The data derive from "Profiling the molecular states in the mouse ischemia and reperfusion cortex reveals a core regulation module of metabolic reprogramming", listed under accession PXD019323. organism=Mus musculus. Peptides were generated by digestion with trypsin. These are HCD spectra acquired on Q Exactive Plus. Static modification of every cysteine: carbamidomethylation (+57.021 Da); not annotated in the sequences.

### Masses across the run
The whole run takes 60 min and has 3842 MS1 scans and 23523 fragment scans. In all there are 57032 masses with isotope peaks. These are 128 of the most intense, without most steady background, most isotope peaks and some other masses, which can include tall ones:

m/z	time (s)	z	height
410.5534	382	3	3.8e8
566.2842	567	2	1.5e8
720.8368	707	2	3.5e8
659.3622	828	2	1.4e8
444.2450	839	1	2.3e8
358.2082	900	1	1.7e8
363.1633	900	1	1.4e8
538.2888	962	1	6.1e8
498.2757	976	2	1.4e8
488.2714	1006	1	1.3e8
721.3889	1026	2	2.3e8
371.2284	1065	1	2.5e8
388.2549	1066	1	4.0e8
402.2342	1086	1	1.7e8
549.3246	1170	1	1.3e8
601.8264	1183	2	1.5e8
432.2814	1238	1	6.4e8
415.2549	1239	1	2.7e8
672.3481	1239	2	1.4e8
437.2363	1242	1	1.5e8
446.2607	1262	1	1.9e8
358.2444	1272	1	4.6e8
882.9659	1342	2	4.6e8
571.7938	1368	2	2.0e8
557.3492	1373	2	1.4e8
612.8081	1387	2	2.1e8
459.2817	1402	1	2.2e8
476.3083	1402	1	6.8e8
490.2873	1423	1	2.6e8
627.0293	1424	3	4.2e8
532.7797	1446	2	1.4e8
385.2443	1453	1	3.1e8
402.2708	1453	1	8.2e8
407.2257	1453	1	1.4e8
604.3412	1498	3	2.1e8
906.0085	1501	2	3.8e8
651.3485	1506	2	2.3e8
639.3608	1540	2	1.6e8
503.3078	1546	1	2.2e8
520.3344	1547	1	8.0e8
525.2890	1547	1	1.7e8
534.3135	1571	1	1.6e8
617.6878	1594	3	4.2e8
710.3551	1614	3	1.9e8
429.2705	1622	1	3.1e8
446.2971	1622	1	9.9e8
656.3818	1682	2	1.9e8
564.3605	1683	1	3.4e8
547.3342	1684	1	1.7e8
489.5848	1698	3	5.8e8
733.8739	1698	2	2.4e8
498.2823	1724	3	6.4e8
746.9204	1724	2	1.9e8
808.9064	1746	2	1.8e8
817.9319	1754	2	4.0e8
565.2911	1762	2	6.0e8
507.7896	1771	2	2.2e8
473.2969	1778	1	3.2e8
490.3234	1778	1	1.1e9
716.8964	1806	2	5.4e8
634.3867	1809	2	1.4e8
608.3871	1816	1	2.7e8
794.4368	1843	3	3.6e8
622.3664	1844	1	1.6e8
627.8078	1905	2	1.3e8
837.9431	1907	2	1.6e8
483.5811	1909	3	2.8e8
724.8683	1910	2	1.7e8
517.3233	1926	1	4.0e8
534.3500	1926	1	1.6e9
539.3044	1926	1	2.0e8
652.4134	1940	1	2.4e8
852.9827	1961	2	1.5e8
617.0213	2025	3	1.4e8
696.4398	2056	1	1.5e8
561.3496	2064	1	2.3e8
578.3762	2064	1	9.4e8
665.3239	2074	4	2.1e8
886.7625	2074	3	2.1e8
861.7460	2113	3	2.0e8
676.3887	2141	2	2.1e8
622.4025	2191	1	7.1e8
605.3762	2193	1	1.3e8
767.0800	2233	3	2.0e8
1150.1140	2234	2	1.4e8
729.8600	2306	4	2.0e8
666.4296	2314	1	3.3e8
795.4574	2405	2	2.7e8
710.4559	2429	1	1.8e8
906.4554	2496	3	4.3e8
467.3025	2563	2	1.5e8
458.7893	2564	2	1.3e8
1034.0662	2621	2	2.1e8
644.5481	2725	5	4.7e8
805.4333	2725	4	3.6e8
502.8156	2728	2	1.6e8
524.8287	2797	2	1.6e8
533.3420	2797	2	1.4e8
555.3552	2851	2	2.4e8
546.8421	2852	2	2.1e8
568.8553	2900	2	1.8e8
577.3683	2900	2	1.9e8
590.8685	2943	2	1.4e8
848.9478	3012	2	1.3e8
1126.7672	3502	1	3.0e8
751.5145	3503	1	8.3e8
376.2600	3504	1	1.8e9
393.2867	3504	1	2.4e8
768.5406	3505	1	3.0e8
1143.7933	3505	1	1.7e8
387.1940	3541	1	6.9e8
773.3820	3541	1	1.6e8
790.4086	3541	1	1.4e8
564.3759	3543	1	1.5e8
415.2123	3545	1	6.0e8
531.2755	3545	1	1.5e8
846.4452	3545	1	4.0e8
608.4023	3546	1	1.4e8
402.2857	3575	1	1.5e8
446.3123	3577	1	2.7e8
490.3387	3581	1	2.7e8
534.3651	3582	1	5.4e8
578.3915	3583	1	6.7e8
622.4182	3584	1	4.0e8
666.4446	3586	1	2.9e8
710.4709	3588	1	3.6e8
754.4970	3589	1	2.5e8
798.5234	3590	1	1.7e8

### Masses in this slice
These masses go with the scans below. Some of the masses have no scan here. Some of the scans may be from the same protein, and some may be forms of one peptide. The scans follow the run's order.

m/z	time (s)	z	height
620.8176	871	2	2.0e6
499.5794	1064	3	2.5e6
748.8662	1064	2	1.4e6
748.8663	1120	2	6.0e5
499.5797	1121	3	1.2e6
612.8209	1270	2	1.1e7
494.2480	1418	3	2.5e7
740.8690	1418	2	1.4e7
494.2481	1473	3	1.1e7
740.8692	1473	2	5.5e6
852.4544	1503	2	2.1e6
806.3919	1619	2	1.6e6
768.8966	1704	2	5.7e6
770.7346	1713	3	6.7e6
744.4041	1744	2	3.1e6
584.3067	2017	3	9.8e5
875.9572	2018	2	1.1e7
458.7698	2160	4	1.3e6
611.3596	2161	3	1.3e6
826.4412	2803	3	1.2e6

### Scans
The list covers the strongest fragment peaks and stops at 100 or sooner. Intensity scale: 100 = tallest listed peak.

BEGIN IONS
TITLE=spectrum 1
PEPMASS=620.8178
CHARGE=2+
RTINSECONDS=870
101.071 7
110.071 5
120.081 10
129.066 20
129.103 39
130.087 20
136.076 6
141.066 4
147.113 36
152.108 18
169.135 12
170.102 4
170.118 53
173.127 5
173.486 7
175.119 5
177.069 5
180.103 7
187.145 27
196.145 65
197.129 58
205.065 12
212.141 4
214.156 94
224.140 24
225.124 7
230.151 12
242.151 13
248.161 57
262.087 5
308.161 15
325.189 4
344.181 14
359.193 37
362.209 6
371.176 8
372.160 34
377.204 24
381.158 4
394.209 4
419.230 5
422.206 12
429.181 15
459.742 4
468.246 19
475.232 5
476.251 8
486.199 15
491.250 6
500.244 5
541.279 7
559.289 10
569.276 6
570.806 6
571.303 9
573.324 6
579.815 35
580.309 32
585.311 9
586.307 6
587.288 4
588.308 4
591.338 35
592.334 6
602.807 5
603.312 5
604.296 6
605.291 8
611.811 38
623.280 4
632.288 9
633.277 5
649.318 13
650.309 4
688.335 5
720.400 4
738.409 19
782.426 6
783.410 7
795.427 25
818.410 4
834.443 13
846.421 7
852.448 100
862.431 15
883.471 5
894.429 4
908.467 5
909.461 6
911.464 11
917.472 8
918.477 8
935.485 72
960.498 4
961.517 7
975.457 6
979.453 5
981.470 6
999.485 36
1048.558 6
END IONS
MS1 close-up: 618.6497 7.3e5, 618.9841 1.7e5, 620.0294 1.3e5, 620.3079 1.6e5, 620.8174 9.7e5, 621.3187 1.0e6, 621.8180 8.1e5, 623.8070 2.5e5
Ranked matches: {"QIM(+15.99)GGFK(+86.04)ETK": "90%"}
Fragment matches: a1 = 101.071, immonium F = 120.081, y1-H2O = 129.103, y1-NH3 = 130.087, y1 = 147.113, int(M(+15.99)G-CO) = 177.069, int(M(+15.99)G) = 205.065, a2 = 214.156, b2-H2O = 224.140, b2-NH3 = 225.124, y2-H2O = 230.151, b2 = 242.151, y2 = 248.161, int(M(+15.99)GG) = 262.087, b3-CH4SO = 325.189, int(K(+86.04)E) = 344.181, y3-H2O = 359.193, int(FK(+86.04)) = 362.209, b3-H2O = 371.176, b3-NH3 = 372.160, y3 = 377.204, int(GFK(+86.04)) = 419.230, b4-NH3 = 429.181, y8-CH4SO^2 = 468.246, int(GGFK(+86.04)) = 476.251, b5-NH3 = 486.199, int(FK(+86.04)E) = 491.250, y8^2 = 500.244, y4-H2O = 573.324, y4 = 591.338, parent-H2O^2 = 611.811, b6-H2O = 632.288, b6-NH3 = 633.277, y5-H2O = 720.400, y5 = 738.409, y6 = 795.427, y7-H2O = 834.443, b7-H2O = 846.421, y7 = 852.448, y8-CH4SO = 935.485, b8-H2O = 975.457, y8-H2O = 981.470, y8 = 999.485

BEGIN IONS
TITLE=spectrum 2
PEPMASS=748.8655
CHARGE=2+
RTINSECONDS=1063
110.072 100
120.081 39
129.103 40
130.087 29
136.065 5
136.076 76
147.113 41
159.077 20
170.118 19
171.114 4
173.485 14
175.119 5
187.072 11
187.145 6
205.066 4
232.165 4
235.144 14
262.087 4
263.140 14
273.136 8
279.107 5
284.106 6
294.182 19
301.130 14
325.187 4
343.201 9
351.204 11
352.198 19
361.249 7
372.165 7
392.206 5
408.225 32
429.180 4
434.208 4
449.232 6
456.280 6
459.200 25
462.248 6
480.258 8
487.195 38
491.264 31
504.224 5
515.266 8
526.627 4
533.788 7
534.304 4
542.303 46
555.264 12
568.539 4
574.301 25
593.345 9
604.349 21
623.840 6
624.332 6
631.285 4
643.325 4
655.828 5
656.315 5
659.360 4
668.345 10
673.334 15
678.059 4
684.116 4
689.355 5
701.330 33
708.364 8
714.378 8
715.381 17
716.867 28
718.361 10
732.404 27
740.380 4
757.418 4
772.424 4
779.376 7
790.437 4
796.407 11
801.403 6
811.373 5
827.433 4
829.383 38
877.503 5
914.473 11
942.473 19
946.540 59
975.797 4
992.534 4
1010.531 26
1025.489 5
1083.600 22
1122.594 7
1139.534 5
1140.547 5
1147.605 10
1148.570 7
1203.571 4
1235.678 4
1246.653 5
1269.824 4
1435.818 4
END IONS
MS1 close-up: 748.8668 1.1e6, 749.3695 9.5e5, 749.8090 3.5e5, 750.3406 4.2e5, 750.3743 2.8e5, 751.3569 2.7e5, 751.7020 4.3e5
Ranked matches: {"DAYHK(+86.04)QIM(+15.99)GGFK": "90%"}
Fragment matches: immonium H = 110.072, immonium F = 120.081, y1-H2O = 129.103, y1-NH3 = 130.087, immonium Y = 136.076, y1 = 147.113, a2 = 159.077, b2 = 187.072, int(M(+15.99)G) = 205.066, int(M(+15.99)GG) = 262.087, int(YH-CO) = 273.136, y2 = 294.182, int(YH) = 301.130, int(K(+86.04)Q) = 343.201, y3 = 351.204, int(HK(+86.04)) = 352.198, int(AYH) = 372.165, y4 = 408.225, int(K(+86.04)QI) = 456.280, a4 = 459.200, int(HK(+86.04)Q) = 480.258, b4 = 487.195, y5-CH4SO = 491.264, int(YHK(+86.04)) = 515.266, y9-CH4SO^2 = 542.303, y5 = 555.264, y9^2 = 574.301, int(HK(+86.04)QI) = 593.345, y6-CH4SO = 604.349, int(YHK(+86.04)Q) = 643.325, y10^2 = 655.828, y6 = 668.345, a5 = 673.334, b5 = 701.330, parent-CH4SO^2 = 716.867, y7-CH4SO = 732.404, y7-NH3 = 779.376, y7 = 796.407, b6-H2O = 811.373, b6 = 829.383, a7 = 914.473, b7 = 942.473, y8-CH4SO = 946.540, y8 = 1010.531, y9-CH4SO = 1083.600, y9 = 1147.605

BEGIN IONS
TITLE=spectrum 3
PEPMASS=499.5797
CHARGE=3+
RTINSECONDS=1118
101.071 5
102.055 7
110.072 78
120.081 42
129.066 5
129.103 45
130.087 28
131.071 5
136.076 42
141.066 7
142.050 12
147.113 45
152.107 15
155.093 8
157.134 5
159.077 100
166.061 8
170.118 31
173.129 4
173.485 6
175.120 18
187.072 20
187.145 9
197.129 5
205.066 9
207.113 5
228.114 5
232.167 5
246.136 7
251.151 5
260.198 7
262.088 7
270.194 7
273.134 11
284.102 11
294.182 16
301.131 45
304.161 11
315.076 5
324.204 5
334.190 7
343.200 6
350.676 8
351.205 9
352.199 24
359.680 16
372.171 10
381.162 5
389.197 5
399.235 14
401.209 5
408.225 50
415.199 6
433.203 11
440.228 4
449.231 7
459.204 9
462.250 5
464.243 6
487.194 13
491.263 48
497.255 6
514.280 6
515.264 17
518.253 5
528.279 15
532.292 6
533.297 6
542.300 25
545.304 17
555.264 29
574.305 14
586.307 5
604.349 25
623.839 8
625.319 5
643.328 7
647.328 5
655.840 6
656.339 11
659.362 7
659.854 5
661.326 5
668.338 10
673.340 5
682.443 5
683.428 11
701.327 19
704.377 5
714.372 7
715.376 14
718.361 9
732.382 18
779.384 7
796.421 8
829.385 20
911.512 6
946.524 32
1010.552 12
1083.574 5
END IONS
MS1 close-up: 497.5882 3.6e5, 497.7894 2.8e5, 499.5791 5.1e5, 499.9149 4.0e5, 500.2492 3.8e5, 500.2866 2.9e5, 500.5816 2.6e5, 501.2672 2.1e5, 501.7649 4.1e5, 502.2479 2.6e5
Same neutral mass as scan 2, in a different charge state. Recurring here: scan 2's y2, y3, y4, y5, y6, y8, y9^2 and y10^2.
Ranked matches: {"DAYHK(+86.04)QIM(+15.99)GGFK": "90%"}
Fragment matches: immonium Q = 101.071, immonium H = 110.072, immonium F = 120.081, y1-H2O = 129.103, y1-NH3 = 130.087, immonium Y = 136.076, y1 = 147.113, a2 = 159.077, b2 = 187.072, int(M(+15.99)G) = 205.066, int(M(+15.99)GG) = 262.088, int(YH-CO) = 273.134, y2 = 294.182, int(YH) = 301.131, int(HK(+86.04)-CO) = 324.204, int(K(+86.04)Q) = 343.200, y3 = 351.205, int(HK(+86.04)) = 352.199, int(AYH) = 372.171, y4 = 408.225, b6^2 = 415.199, a4 = 459.204, b4 = 487.194, y5-CH4SO = 491.263, y8-NH3^2 = 497.255, int(YHK(+86.04)) = 515.264, y9-CH4SO^2 = 542.300, y5 = 555.264, y9^2 = 574.305, y6-CH4SO = 604.349, y10-NH3^2 = 647.328, y10^2 = 655.840, y6 = 668.338, b5 = 701.327, y7-NH3 = 779.384, b6 = 829.385, y8 = 1010.552

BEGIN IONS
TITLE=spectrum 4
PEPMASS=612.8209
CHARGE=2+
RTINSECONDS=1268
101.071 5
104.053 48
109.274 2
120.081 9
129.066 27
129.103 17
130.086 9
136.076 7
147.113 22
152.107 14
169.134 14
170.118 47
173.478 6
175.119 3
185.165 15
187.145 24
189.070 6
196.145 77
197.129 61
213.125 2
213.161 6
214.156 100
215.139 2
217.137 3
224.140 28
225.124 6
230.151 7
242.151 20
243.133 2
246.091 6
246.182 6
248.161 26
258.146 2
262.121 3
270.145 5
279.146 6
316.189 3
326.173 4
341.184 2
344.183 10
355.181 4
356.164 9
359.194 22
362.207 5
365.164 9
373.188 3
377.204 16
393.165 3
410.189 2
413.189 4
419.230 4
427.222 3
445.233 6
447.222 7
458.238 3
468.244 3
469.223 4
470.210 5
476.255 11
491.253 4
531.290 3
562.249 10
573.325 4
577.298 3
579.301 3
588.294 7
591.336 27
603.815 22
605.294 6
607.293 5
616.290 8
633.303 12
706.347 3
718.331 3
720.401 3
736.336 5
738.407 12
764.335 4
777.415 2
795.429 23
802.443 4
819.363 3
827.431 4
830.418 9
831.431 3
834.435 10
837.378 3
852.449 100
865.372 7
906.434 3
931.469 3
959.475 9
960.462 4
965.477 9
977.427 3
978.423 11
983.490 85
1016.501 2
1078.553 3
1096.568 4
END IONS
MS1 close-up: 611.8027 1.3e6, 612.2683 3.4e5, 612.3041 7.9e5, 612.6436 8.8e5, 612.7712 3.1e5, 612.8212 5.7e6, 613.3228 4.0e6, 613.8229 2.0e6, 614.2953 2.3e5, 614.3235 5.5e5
Relative to scan 1, the neutral mass is about 15.99 Da lighter. Shared peaks include that scan's b2, y1, y2, y3, y4, y5, y6 and y7. Moved by the same mass: scan 1's y8 to 983.490.
Ranked matches: {"QIMGGFK(+86.04)ETK": "90%"}
Fragment matches: a1 = 101.071, immonium M = 104.053, immonium F = 120.081, y1-H2O = 129.103, y1-NH3 = 130.086, y1 = 147.113, int(MG) = 189.070, a2 = 214.156, b2-H2O = 224.140, b2-NH3 = 225.124, y2-H2O = 230.151, b2 = 242.151, int(MGG) = 246.091, y2 = 248.161, int(GGF) = 262.121, int(K(+86.04)E-CO) = 316.189, int(K(+86.04)E-H2O) = 326.173, int(K(+86.04)E) = 344.183, b3-H2O = 355.181, b3-NH3 = 356.164, y3-H2O = 359.194, int(FK(+86.04)) = 362.207, b3 = 373.188, y3 = 377.204, b4-NH3 = 413.189, int(GFK(+86.04)) = 419.230, int(K(+86.04)ET-H2O) = 427.222, int(K(+86.04)ET) = 445.233, b5-H2O = 469.223, b5-NH3 = 470.210, int(GGFK(+86.04)) = 476.255, int(FK(+86.04)E) = 491.253, y4-H2O = 573.325, y4 = 591.336, parent-H2O^2 = 603.815, b6-H2O = 616.290, y5-H2O = 720.401, y5 = 738.407, y6-H2O = 777.415, y6 = 795.429, b7-H2O = 830.418, y7-H2O = 834.435, y7 = 852.449, b8-H2O = 959.475, b8-NH3 = 960.462, y8-H2O = 965.477, y8 = 983.490, y9 = 1096.568

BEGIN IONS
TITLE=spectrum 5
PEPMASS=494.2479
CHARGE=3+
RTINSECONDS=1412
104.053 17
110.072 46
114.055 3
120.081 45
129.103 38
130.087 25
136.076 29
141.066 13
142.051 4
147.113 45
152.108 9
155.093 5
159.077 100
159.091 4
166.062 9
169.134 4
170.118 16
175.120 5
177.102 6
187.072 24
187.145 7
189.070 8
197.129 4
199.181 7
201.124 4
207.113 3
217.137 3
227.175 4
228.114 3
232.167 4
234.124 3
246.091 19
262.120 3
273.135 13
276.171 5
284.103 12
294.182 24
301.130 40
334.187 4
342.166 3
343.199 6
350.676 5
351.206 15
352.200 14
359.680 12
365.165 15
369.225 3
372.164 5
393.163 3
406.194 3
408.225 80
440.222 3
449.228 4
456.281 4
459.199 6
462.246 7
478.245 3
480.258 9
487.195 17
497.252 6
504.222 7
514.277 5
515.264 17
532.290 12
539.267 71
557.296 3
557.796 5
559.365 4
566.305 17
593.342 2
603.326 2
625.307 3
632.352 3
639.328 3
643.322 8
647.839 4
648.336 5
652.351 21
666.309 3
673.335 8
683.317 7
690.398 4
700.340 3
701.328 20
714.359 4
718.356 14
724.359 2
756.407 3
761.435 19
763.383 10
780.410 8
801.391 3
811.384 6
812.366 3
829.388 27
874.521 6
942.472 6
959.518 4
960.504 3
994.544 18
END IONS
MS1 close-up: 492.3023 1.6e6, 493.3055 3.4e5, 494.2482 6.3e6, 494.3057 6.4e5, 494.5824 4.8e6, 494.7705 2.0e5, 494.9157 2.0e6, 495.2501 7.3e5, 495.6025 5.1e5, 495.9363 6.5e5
Relative to scan 2, the neutral mass is about 15.99 Da lighter. Shared peaks include scan 2's b4, b5, b6, b7, y1, y2, y3 and y4. Moved by the same mass, divided by the ion's charge: scan 2's y5 to 539.267, y6 to 652.351, y7 to 780.410, y8 to 994.544, y9^2 to 566.305.
Ranked matches: {"DAYHK(+86.04)QIMGGFK": "90%"}
Fragment matches: immonium M = 104.053, immonium H = 110.072, immonium F = 120.081, y1-H2O = 129.103, y1-NH3 = 130.087, immonium Y = 136.076, y1 = 147.113, a2 = 159.077, b2 = 187.072, int(MG) = 189.070, int(MGG) = 246.091, int(GGF) = 262.120, int(YH-CO) = 273.135, y2-H2O = 276.171, y2 = 294.182, int(YH) = 301.130, b5-H2O^2 = 342.166, int(K(+86.04)Q) = 343.199, y3 = 351.206, int(HK(+86.04)) = 352.200, int(MGGF) = 393.163, b6-H2O^2 = 406.194, y4 = 408.225, int(K(+86.04)QI) = 456.281, a4 = 459.199, int(HK(+86.04)Q) = 480.258, b4 = 487.195, int(YHK(+86.04)) = 515.264, y5 = 539.267, y9-NH3^2 = 557.796, y9^2 = 566.305, int(HK(+86.04)QI) = 593.342, y10-NH3^2 = 639.328, int(YHK(+86.04)Q) = 643.322, y10^2 = 647.839, y10^2 13C = 648.336, y6 = 652.351, a5 = 673.335, b5-H2O = 683.317, b5 = 701.328, y7-NH3 = 763.383, y7 = 780.410, a6 = 801.391, b6-H2O = 811.384, b6-NH3 = 812.366, b6 = 829.388, b7 = 942.472, y8 = 994.544

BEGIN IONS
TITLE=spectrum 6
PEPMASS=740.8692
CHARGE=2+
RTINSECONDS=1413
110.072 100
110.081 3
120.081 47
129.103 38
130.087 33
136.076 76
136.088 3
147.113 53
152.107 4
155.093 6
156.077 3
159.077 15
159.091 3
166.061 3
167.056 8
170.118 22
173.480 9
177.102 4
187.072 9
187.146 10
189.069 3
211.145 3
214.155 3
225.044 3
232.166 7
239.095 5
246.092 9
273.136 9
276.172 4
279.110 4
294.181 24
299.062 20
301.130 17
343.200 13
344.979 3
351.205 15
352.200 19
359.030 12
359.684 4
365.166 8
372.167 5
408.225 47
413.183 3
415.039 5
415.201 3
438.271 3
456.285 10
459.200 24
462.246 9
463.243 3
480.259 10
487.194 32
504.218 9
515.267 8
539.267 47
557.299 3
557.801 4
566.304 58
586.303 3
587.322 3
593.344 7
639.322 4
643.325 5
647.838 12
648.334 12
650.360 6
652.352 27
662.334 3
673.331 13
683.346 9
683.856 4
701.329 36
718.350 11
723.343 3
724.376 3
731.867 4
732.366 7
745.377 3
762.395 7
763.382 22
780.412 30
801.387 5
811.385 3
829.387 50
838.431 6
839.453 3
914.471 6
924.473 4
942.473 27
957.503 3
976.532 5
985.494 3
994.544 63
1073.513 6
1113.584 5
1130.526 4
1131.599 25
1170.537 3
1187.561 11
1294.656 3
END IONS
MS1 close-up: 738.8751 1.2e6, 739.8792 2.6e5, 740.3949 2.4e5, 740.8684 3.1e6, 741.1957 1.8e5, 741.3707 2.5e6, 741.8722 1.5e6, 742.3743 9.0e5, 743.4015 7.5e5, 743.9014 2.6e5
Same neutral mass as scan 5, in a different charge state and at about the same time. Recurring here: scan 5's y3, y4, y5, y6, y7, y8, y9^2 and y10^2.
Ranked matches: {"DAYHK(+86.04)QIMGGFK": "90%"}
Fragment matches: immonium H = 110.072, immonium F = 120.081, y1-H2O = 129.103, y1-NH3 = 130.087, immonium Y = 136.076, y1 = 147.113, a2 = 159.077, b2 = 187.072, int(MG) = 189.069, int(MGG) = 246.092, int(YH-CO) = 273.136, y2-H2O = 276.172, y2 = 294.181, int(YH) = 301.130, int(K(+86.04)Q) = 343.200, y3 = 351.205, int(HK(+86.04)) = 352.200, int(AYH) = 372.167, y4 = 408.225, b6^2 = 415.201, int(K(+86.04)QI) = 456.285, a4 = 459.200, int(HK(+86.04)Q) = 480.259, b4 = 487.194, int(YHK(+86.04)) = 515.267, y5 = 539.267, y9^2 = 566.304, int(AYHK(+86.04)) = 586.303, int(K(+86.04)QIM) = 587.322, int(HK(+86.04)QI) = 593.344, y10-NH3^2 = 639.322, int(YHK(+86.04)Q) = 643.325, y10^2 = 647.838, y10^2 13C = 648.334, y6 = 652.352, a5 = 673.331, y11^2 = 683.346, b5 = 701.329, parent-H2O^2 = 731.867, parent-NH3^2 = 732.366, y7-NH3 = 763.382, y7 = 780.412, a6 = 801.387, b6-H2O = 811.385, b6 = 829.387, a7 = 914.471, b7-H2O = 924.473, b7 = 942.473, y8 = 994.544, b8 = 1073.513, b9 = 1130.526, y9 = 1131.599, b10-NH3 = 1170.537, b10 = 1187.561, y10 = 1294.656

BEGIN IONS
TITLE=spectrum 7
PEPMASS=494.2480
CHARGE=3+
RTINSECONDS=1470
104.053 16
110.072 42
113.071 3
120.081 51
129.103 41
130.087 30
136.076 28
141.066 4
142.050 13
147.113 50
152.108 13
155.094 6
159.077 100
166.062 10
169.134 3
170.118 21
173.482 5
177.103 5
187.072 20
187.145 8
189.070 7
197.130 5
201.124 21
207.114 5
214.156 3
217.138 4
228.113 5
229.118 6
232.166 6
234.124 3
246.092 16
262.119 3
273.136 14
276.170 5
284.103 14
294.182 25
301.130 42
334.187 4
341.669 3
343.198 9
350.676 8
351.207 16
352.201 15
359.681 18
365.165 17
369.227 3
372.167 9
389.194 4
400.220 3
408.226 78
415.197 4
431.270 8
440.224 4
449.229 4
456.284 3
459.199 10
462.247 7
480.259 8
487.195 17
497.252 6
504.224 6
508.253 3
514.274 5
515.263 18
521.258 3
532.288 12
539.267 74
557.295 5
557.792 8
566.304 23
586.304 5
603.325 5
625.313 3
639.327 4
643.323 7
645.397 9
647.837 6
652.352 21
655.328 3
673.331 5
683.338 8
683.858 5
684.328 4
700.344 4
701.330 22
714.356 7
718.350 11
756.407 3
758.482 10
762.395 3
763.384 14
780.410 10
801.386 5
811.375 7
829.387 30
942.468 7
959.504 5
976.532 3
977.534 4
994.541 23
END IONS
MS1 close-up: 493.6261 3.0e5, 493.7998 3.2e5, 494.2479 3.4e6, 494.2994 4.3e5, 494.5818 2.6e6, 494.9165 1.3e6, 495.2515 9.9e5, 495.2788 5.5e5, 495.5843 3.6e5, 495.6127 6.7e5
The same precursor as scan 5. Recurring here: that scan's y3, y4, y5, y6, y7, y8, y9^2 and y10^2.
Ranked matches: {"DAYHK(+86.04)QIMGGFK": "90%"}
Fragment matches: immonium M = 104.053, immonium H = 110.072, immonium F = 120.081, y1-H2O = 129.103, y1-NH3 = 130.087, immonium Y = 136.076, y1 = 147.113, a2 = 159.077, b2 = 187.072, int(MG) = 189.070, int(MGG) = 246.092, int(GGF) = 262.119, int(YH-CO) = 273.136, y2-H2O = 276.170, y2 = 294.182, int(YH) = 301.130, int(K(+86.04)Q) = 343.198, y3 = 351.207, int(HK(+86.04)) = 352.201, int(AYH) = 372.167, y4 = 408.226, b6^2 = 415.197, int(K(+86.04)QI) = 456.284, a4 = 459.199, int(HK(+86.04)Q) = 480.259, b4 = 487.195, int(YHK(+86.04)) = 515.263, y5 = 539.267, y9-NH3^2 = 557.792, y9^2 = 566.304, int(AYHK(+86.04)) = 586.304, y10-NH3^2 = 639.327, int(YHK(+86.04)Q) = 643.323, y10^2 = 647.837, y6 = 652.352, a5 = 673.331, b5 = 701.330, y7-NH3 = 763.384, y7 = 780.410, a6 = 801.386, b6-H2O = 811.375, b6 = 829.387, b7 = 942.468, y8 = 994.541

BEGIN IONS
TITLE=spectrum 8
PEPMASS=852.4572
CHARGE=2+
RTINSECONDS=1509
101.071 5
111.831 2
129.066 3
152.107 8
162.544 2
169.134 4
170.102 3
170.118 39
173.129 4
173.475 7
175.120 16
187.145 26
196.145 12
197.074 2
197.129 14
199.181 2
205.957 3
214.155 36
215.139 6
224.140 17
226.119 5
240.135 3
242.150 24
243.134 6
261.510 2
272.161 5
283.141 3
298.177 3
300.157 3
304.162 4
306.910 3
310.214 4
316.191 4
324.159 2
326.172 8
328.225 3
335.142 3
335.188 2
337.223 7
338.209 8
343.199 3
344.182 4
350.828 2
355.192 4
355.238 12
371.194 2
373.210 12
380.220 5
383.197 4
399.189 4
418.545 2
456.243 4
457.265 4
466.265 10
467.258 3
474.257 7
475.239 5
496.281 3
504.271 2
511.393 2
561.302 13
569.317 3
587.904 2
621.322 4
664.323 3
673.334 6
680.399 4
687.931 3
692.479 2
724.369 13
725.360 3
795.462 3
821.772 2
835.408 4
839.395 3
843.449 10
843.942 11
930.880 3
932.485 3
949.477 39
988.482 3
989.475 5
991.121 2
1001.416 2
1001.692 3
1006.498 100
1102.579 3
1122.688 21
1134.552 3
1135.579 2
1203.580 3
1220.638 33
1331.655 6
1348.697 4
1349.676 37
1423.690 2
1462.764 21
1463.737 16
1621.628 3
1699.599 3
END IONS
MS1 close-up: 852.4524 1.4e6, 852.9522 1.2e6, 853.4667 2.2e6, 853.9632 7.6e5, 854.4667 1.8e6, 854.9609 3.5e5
Ranked matches: {"QLIEK(+86.04)GPQYGSLER": "90%"}
Fragment matches: a1 = 101.071, y1 = 175.120, a2 = 214.155, int(IE-CO) = 215.139, b2-H2O = 224.140, int(PQ) = 226.119, b2 = 242.150, int(IE) = 243.134, int(K(+86.04)G) = 272.161, int(GPQ) = 283.141, y2 = 304.162, int(EK(+86.04)-CO) = 316.191, int(EK(+86.04)-H2O) = 326.172, b3-H2O = 337.223, b3-NH3 = 338.209, int(EK(+86.04)) = 344.182, b3 = 355.238, int(IEK(+86.04)) = 457.265, b4-H2O = 466.265, b4-NH3 = 467.258, y8^2 = 475.239, y5 = 561.302, b5-H2O = 680.399, y6 = 724.369, y7-NH3 = 835.408, parent-H2O^2 = 843.449, parent-NH3^2 = 843.942, y8 = 949.477, y9-H2O = 988.482, y9-NH3 = 989.475, y9 = 1006.498, y10 = 1220.638, y11-H2O = 1331.655, y11 = 1349.676, y12 = 1462.764

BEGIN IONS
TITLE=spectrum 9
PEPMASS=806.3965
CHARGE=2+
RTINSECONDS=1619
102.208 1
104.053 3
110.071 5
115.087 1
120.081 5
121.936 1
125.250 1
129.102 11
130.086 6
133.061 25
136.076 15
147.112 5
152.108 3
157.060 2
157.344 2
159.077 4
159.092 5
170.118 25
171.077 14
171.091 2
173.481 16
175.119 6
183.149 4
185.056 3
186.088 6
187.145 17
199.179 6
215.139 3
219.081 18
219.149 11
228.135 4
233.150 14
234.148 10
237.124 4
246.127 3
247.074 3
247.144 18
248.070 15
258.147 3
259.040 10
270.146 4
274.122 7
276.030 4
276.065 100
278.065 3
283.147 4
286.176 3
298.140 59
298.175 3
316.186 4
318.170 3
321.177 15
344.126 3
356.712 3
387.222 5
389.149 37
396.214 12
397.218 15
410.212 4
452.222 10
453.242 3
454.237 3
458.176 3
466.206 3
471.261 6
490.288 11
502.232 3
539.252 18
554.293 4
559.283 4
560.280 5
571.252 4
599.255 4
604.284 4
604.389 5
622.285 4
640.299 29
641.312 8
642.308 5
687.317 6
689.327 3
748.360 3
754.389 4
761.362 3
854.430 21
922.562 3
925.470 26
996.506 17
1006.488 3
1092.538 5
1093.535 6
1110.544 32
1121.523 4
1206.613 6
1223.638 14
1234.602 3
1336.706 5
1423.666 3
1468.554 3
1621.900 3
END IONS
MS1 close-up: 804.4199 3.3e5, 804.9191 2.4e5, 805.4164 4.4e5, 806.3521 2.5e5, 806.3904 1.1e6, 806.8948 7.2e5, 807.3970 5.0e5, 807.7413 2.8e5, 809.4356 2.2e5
Ranked matches: {"DCLINAAK(+86.04)TSMSSK": "90%"}
Fragment matches: immonium M = 104.053, y1-H2O = 129.102, y1-NH3 = 130.086, y1 = 147.112, int(NA) = 186.088, int(SM) = 219.081, int(IN) = 228.135, y2 = 234.148, int(CL-CO) = 246.127, a2 = 248.070, int(CL) = 274.122, b2 = 276.065, int(AK(+86.04)) = 286.176, int(K(+86.04)T-H2O) = 298.175, int(K(+86.04)T) = 316.186, y3 = 321.177, int(AK(+86.04)T) = 387.222, b3 = 389.149, y4 = 452.222, y8-H2O^2 = 454.237, b4 = 502.232, y5 = 539.252, b5-NH3 = 599.255, y6-H2O = 622.285, y6 = 640.299, b6 = 687.317, y7 = 854.430, y8 = 925.470, y9 = 996.506, y10-H2O = 1092.538, y10-NH3 = 1093.535, y10 = 1110.544, y11-NH3 = 1206.613, y11 = 1223.638, y12 = 1336.706

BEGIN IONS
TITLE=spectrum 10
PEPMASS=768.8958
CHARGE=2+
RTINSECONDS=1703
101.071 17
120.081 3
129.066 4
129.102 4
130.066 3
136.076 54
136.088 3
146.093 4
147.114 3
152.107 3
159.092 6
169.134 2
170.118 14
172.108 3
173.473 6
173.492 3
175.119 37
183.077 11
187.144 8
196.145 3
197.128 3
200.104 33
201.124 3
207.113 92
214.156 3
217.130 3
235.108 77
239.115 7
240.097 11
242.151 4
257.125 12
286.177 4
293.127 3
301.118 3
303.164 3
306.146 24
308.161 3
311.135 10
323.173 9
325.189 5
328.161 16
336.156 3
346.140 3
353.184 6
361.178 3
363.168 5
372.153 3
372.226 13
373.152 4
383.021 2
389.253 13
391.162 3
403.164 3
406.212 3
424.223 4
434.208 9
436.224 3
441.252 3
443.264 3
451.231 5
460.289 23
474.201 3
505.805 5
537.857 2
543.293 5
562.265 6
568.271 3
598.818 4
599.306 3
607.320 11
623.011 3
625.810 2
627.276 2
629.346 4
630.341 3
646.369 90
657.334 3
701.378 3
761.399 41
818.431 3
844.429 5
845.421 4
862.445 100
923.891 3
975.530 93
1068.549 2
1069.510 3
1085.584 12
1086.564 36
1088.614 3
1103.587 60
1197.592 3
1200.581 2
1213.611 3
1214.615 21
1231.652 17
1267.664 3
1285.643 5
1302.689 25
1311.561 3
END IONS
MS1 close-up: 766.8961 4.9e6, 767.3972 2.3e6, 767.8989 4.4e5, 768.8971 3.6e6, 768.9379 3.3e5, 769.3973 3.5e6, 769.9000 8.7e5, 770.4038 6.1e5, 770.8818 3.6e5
Ranked matches: {"AYAQQLTDWAK(+86.04)R": "90%"}
Fragment matches: immonium Q = 101.071, immonium Y = 136.076, immonium W = 159.092, int(AQ-CO) = 172.108, y1 = 175.119, int(AQ) = 200.104, a2 = 207.113, int(QL-CO) = 214.156, b2 = 235.108, int(QL) = 242.151, int(QQ) = 257.125, int(AK(+86.04)) = 286.177, b3 = 306.146, int(AQQ) = 328.161, int(YAQ) = 363.168, y2-NH3 = 372.226, int(DWA) = 373.152, y2 = 389.253, int(TDW) = 403.164, a4 = 406.212, b4 = 434.208, y3-NH3 = 443.264, y3 = 460.289, int(TDWA) = 474.201, y8-H2O^2 = 543.293, b5 = 562.265, y9-H2O^2 = 607.320, y4-NH3 = 629.346, y4 = 646.369, b6-H2O = 657.334, y5 = 761.399, y6-H2O = 844.429, y6-NH3 = 845.421, y6 = 862.445, y7 = 975.530, y8-H2O = 1085.584, y8-NH3 = 1086.564, y8 = 1103.587, y9-NH3 = 1214.615, y9 = 1231.652, y10 = 1302.689

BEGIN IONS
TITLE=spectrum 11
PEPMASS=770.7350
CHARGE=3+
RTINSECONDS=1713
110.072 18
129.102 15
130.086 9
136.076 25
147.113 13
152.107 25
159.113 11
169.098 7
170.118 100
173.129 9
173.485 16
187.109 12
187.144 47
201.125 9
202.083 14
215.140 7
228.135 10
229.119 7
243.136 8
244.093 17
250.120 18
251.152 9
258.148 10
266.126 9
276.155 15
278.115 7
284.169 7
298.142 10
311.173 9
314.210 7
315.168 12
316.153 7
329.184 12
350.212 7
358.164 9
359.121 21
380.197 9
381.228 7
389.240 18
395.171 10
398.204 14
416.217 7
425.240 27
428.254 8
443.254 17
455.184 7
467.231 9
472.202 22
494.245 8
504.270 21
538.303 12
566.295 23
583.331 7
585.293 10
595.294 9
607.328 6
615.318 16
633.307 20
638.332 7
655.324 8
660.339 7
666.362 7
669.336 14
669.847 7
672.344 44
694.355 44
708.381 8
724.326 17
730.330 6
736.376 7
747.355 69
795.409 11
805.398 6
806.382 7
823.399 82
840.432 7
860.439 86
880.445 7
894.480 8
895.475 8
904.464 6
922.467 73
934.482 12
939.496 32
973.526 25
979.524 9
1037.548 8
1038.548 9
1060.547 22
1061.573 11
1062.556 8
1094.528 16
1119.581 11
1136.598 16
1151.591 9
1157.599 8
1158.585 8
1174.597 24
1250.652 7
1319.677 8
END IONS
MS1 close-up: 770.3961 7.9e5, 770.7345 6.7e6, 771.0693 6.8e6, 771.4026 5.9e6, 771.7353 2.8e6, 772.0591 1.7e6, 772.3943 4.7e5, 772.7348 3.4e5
Ranked matches: {"VSELHQEVK(+86.04)NSLLNEDLEK": "90%"}
Fragment matches: immonium H = 110.072, y1-H2O = 129.102, y1-NH3 = 130.086, y1 = 147.113, a2 = 159.113, b2-H2O = 169.098, int(SL-CO) = 173.129, b2 = 187.109, int(SL) = 201.125, int(NS) = 202.083, int(EL-CO) = 215.140, int(LN) = 228.135, int(EV) = 229.119, int(EL) = 243.136, int(NE) = 244.093, int(LH) = 251.152, y2-H2O = 258.148, int(HQ) = 266.126, y2 = 276.155, b3-H2O = 298.142, int(VK(+86.04)) = 314.210, int(NSL) = 315.168, b3 = 316.153, int(K(+86.04)N) = 329.184, int(EDL) = 358.164, int(NED) = 359.121, int(ELH) = 380.197, y3 = 389.240, int(HQE) = 395.171, int(K(+86.04)NS-H2O) = 398.204, int(K(+86.04)NS) = 416.217, int(EVK(+86.04)-H2O) = 425.240, int(VK(+86.04)N) = 428.254, int(EVK(+86.04)) = 443.254, int(LNED) = 472.202, y4 = 504.270, a5 = 538.303, b5 = 566.295, y5 = 633.307, b11-H2O^2 = 660.339, a6 = 666.362, b11^2 = 669.336, b6 = 694.355, y6-NH3 = 730.330, y6 = 747.355, b7-H2O = 805.398, b7-NH3 = 806.382, b7 = 823.399, y7 = 860.439, b8-H2O = 904.464, b8 = 922.467, y8 = 973.526, y9 = 1060.547, y17^2 = 1062.556, b9-NH3 = 1119.581, b9 = 1136.598, y10 = 1174.597, b10 = 1250.652, b11-H2O = 1319.677

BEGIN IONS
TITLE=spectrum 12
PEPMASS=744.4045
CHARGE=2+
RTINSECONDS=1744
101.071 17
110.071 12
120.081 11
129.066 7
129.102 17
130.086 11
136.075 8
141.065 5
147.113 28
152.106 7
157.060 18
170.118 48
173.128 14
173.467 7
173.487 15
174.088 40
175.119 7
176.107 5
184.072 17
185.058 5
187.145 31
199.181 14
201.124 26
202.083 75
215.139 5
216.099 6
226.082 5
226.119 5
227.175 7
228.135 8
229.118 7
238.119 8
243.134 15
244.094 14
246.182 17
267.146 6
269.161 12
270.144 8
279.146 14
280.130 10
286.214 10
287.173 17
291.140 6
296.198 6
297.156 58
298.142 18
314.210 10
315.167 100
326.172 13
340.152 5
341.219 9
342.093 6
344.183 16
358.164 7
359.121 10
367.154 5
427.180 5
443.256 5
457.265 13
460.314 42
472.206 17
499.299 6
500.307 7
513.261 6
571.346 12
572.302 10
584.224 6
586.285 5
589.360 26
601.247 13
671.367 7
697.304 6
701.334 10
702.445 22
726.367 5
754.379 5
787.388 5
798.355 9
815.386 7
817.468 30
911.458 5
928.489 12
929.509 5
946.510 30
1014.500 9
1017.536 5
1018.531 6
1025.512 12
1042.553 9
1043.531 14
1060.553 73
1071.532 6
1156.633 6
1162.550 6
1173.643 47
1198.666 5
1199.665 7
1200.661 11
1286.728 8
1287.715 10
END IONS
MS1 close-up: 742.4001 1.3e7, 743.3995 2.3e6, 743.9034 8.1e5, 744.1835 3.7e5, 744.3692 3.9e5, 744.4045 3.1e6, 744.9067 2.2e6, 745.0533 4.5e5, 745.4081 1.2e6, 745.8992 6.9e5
Ranked matches: {"NSLLNEDLEK(+86.04)VK": "90%"}
Fragment matches: y1-H2O = 129.102, y1-NH3 = 130.086, y1 = 147.113, int(SL-CO) = 173.128, a2 = 174.088, b2-H2O = 184.072, b2-NH3 = 185.058, int(LL-CO) = 199.181, int(SL) = 201.124, b2 = 202.083, int(LE-CO) = 215.139, int(NE-CO) = 216.099, int(NE-H2O) = 226.082, int(LL) = 227.175, int(LN) = 228.135, int(DL) = 229.118, int(LE) = 243.134, int(NE) = 244.094, y2 = 246.182, int(K(+86.04)V-CO) = 286.214, a3 = 287.173, b3-H2O = 297.156, b3-NH3 = 298.142, int(K(+86.04)V) = 314.210, b3 = 315.167, int(EK(+86.04)-H2O) = 326.172, int(EDL-H2O) = 340.152, int(LLN) = 341.219, int(EK(+86.04)) = 344.183, int(EDL) = 358.164, int(NED) = 359.121, int(LEK(+86.04)) = 457.265, y3 = 460.314, int(LNED) = 472.206, y4-H2O = 571.346, y4 = 589.360, y5 = 702.445, y6 = 817.468, y7 = 946.510, y8-H2O = 1042.553, y8-NH3 = 1043.531, y8 = 1060.553, y9 = 1173.643, y10 = 1286.728

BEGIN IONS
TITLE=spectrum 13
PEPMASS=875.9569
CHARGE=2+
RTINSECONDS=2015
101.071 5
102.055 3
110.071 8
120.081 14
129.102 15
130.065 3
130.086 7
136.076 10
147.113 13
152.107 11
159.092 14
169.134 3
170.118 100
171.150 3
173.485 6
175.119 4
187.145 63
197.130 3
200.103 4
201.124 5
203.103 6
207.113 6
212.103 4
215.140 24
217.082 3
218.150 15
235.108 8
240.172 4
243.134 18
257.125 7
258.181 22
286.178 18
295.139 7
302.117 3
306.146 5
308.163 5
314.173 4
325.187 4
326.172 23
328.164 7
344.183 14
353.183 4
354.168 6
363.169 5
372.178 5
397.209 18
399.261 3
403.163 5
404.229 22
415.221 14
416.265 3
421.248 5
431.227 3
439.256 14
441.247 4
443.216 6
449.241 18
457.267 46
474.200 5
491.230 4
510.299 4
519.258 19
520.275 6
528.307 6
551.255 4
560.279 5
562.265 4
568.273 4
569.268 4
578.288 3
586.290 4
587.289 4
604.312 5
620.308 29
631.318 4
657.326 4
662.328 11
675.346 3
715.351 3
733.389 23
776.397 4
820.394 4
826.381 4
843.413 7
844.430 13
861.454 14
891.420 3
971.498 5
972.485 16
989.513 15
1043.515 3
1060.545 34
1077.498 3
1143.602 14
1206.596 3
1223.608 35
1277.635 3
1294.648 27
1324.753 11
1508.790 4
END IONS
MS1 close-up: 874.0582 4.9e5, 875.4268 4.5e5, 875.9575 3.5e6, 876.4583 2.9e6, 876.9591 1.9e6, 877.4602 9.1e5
Ranked matches: {"IEK(+86.04)AYAQQLTDWAK": "90%"}
Fragment matches: immonium Q = 101.071, immonium E = 102.055, y1-H2O = 129.102, y1-NH3 = 130.086, immonium Y = 136.076, y1 = 147.113, immonium W = 159.092, int(AQ) = 200.103, y2-NH3 = 201.124, int(AY-CO) = 207.113, a2 = 215.140, int(TD) = 217.082, y2 = 218.150, int(AY) = 235.108, b2 = 243.134, int(QQ) = 257.125, int(K(+86.04)A-CO) = 258.181, int(K(+86.04)A) = 286.178, int(DW) = 302.117, int(AYA) = 306.146, int(EK(+86.04)-H2O) = 326.172, int(AQQ) = 328.164, int(EK(+86.04)) = 344.183, int(YAQ) = 363.169, int(EK(+86.04)A-H2O) = 397.209, int(TDW) = 403.163, y3 = 404.229, int(EK(+86.04)A) = 415.221, y7^2 = 431.227, b3-H2O = 439.256, int(AQQL) = 441.247, int(K(+86.04)AY) = 449.241, b3 = 457.267, int(TDWA) = 474.200, int(YAQQ) = 491.230, b4-H2O = 510.299, y4 = 519.258, int(K(+86.04)AYA) = 520.275, b4 = 528.307, y5 = 620.308, y6 = 733.389, y7-NH3 = 844.430, y7 = 861.454, y8-H2O = 971.498, y8-NH3 = 972.485, y8 = 989.513, y9-NH3 = 1043.515, y9 = 1060.545, y10 = 1223.608, y11 = 1294.648, y12 = 1508.790

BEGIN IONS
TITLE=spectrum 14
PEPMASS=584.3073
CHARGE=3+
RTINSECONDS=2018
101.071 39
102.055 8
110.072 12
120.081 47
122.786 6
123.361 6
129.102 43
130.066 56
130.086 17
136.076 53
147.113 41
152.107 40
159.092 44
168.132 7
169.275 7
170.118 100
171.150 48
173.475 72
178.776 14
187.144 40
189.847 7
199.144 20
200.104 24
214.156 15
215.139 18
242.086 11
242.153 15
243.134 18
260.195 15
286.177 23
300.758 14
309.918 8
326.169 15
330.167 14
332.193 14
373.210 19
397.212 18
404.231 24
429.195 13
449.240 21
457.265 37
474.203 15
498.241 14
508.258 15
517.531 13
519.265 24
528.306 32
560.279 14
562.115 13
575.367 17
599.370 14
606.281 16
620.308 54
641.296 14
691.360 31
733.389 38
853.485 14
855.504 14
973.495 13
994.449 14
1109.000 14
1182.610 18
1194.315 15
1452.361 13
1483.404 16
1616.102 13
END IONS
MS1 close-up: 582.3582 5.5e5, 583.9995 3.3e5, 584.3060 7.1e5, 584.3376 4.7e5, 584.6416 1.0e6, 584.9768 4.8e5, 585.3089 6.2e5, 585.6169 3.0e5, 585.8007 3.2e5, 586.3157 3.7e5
The same neutral mass as scan 13, at another charge and at about the same time. Shared peaks include that scan's b2, b3, b4, y1, y3, y4, y5 and y6.
Ranked matches: {"IEK(+86.04)AYAQQLTDWAK": "90%"}
Fragment matches: immonium Q = 101.071, immonium E = 102.055, y1-H2O = 129.102, y1-NH3 = 130.086, immonium Y = 136.076, y1 = 147.113, immonium W = 159.092, a2 = 215.139, b2 = 243.134, int(LTD) = 330.167, y3 = 404.231, int(K(+86.04)AY) = 449.240, b3 = 457.265, int(TDWA) = 474.203, y4 = 519.265, b4 = 528.306, y5 = 620.308, b5 = 691.360, y6 = 733.389

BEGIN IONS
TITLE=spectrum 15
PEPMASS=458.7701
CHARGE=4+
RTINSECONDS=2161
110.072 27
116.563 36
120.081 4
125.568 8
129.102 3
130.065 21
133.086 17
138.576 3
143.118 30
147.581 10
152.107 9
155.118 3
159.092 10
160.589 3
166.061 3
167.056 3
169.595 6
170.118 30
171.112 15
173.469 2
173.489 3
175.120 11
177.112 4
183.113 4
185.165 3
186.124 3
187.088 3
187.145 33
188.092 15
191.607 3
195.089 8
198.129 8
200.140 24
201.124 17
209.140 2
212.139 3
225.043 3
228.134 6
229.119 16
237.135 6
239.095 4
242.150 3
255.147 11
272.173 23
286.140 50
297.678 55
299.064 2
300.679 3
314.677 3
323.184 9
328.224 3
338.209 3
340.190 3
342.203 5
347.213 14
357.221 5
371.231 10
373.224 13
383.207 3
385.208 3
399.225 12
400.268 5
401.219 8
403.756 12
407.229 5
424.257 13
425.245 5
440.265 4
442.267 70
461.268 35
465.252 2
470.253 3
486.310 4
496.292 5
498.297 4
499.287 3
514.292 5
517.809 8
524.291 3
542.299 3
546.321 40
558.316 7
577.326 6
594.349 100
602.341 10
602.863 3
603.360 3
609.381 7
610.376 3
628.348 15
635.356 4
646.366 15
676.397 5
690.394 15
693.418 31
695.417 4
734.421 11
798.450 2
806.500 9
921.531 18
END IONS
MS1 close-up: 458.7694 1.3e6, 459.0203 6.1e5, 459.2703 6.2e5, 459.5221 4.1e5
Ranked matches: {"NLK(+86.04)WIGLDLVHGKPR": "90%"}
Fragment matches: immonium H = 110.072, int(IG-CO) = 143.118, immonium W = 159.092, int(IG) = 171.112, y1 = 175.120, int(GK) = 186.124, int(HG) = 195.089, a2 = 200.140, int(LD-CO) = 201.124, int(VH-CO) = 209.140, b2 = 228.134, int(LD) = 229.119, int(VH) = 237.135, y2-NH3 = 255.147, y2 = 272.173, int(GLD) = 286.140, y5^2 = 297.678, b4^2 = 314.677, int(HGK) = 323.184, int(LK(+86.04)) = 328.224, int(LDL) = 342.203, y6^2 = 347.213, int(K(+86.04)W-CO) = 373.224, int(IGLD) = 399.225, y3 = 400.268, int(K(+86.04)W) = 401.219, y7^2 = 403.756, b3-H2O = 424.257, b3-NH3 = 425.245, y4-NH3 = 440.265, b3 = 442.267, y8^2 = 461.268, y9^2 = 517.809, y10^2 = 546.321, y5-NH3 = 577.326, y5 = 594.349, y11^2 = 602.863, y11^2 13C = 603.360, b4 = 628.348, y6-NH3 = 676.397, y6 = 693.418, b6 = 798.450, y7 = 806.500, y8 = 921.531

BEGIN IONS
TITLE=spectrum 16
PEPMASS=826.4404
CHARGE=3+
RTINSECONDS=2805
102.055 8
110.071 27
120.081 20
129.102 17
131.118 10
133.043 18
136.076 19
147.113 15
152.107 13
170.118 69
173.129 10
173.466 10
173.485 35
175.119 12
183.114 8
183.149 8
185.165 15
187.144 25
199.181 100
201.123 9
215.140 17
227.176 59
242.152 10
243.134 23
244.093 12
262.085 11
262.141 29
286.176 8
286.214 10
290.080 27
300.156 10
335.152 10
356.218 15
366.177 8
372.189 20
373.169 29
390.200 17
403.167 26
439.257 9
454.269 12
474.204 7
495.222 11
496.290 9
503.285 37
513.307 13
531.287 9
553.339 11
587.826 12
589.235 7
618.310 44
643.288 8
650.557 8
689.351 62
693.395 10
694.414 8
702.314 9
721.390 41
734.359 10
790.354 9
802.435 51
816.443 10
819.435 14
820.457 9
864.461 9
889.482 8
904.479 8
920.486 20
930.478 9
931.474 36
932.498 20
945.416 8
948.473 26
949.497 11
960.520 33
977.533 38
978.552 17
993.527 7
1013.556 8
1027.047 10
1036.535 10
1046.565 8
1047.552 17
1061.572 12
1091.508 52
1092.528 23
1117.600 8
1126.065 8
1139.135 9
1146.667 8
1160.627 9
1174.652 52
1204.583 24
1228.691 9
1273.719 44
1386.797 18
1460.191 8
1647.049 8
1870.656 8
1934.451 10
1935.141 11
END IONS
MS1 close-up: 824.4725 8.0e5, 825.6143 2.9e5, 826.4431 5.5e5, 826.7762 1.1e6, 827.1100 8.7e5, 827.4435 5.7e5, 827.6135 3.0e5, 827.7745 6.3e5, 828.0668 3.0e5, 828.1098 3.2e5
Ranked matches: {"LLEVEHPAAK(+86.04)VLCELADLQDK": "90%"}
Fragment matches: immonium E = 102.055, immonium H = 110.071, y1-H2O = 129.102, immonium C(cam) = 133.043, y1 = 147.113, a2 = 199.181, int(LE-CO) = 215.140, b2 = 227.176, int(LQ) = 242.152, int(LE) = 243.134, int(QD) = 244.093, int(CE-CO) = 262.085, y2 = 262.141, int(AK(+86.04)) = 286.176, int(CE) = 290.080, int(LAD) = 300.156, b3 = 356.218, int(VEH) = 366.177, y3-H2O = 372.189, y3-NH3 = 373.169, y3 = 390.200, int(LCE) = 403.167, int(PAAK(+86.04)) = 454.269, int(CELA) = 474.204, int(EVEH) = 495.222, y4 = 503.285, int(PAAK(+86.04)V) = 553.339, b10^2 = 587.826, y5 = 618.310, y6 = 689.351, a6 = 693.395, b6 = 721.390, y7 = 802.435, b8 = 889.482, y8 = 931.474, b9 = 960.520, y9 = 1091.508, y19^2 = 1126.065, b10 = 1174.652, y10 = 1204.583, b11 = 1273.719, b12 = 1386.797

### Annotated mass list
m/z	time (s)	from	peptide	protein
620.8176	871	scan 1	QIM(+15.99)GGFK(+86.04)ETK	Pacsin1
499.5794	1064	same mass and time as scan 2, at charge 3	DAYHK(+86.04)QIM(+15.99)GGFK	Pacsin1
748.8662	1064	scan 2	DAYHK(+86.04)QIM(+15.99)GGFK	Pacsin1
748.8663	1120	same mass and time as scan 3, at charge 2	DAYHK(+86.04)QIM(+15.99)GGFK	Pacsin1
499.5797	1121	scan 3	DAYHK(+86.04)QIM(+15.99)GGFK	Pacsin1
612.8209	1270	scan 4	QIMGGFK(+86.04)ETK	Pacsin1
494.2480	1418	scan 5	DAYHK(+86.04)QIMGGFK	Pacsin1
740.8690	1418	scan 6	DAYHK(+86.04)QIMGGFK	Pacsin1
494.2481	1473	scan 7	DAYHK(+86.04)QIMGGFK	Pacsin1
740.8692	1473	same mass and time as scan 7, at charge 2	DAYHK(+86.04)QIMGGFK	Pacsin1
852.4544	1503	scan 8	QLIEK(+86.04)GPQYGSLER	Pacsin1
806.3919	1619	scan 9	DCLINAAK(+86.04)TSMSSK	Tcp1
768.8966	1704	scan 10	AYAQQLTDWAK(+86.04)R	Pacsin1
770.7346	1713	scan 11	VSELHQEVK(+86.04)NSLLNEDLEK	Pacsin1
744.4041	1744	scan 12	NSLLNEDLEK(+86.04)VK	Pacsin1
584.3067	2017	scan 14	IEK(+86.04)AYAQQLTDWAK	Pacsin1
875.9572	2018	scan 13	IEK(+86.04)AYAQQLTDWAK	Pacsin1
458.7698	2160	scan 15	NLK(+86.04)WIGLDLVHGKPR	Tcp1
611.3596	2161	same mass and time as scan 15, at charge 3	NLK(+86.04)WIGLDLVHGKPR	Tcp1
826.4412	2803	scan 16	LLEVEHPAAK(+86.04)VLCELADLQDK	Tcp1

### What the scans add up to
- Scans 1, 2, 3, 4, 5, 6, 7, 8, 10, 11, 12, 13 and 14: 7 peptides of Protein kinase C and casein kinase substrate in neurons protein 1 (Pacsin1, Q61644). These scans cover residues 49-63, 66-79, 91-111 and 116-130 of its 441 residues.
- Scans 9, 15 and 16: 3 peptides of T-complex protein 1 subunit alpha (Tcp1, P11983). These scans cover residues 64-84, 146-159 and 482-496 of its 556 residues.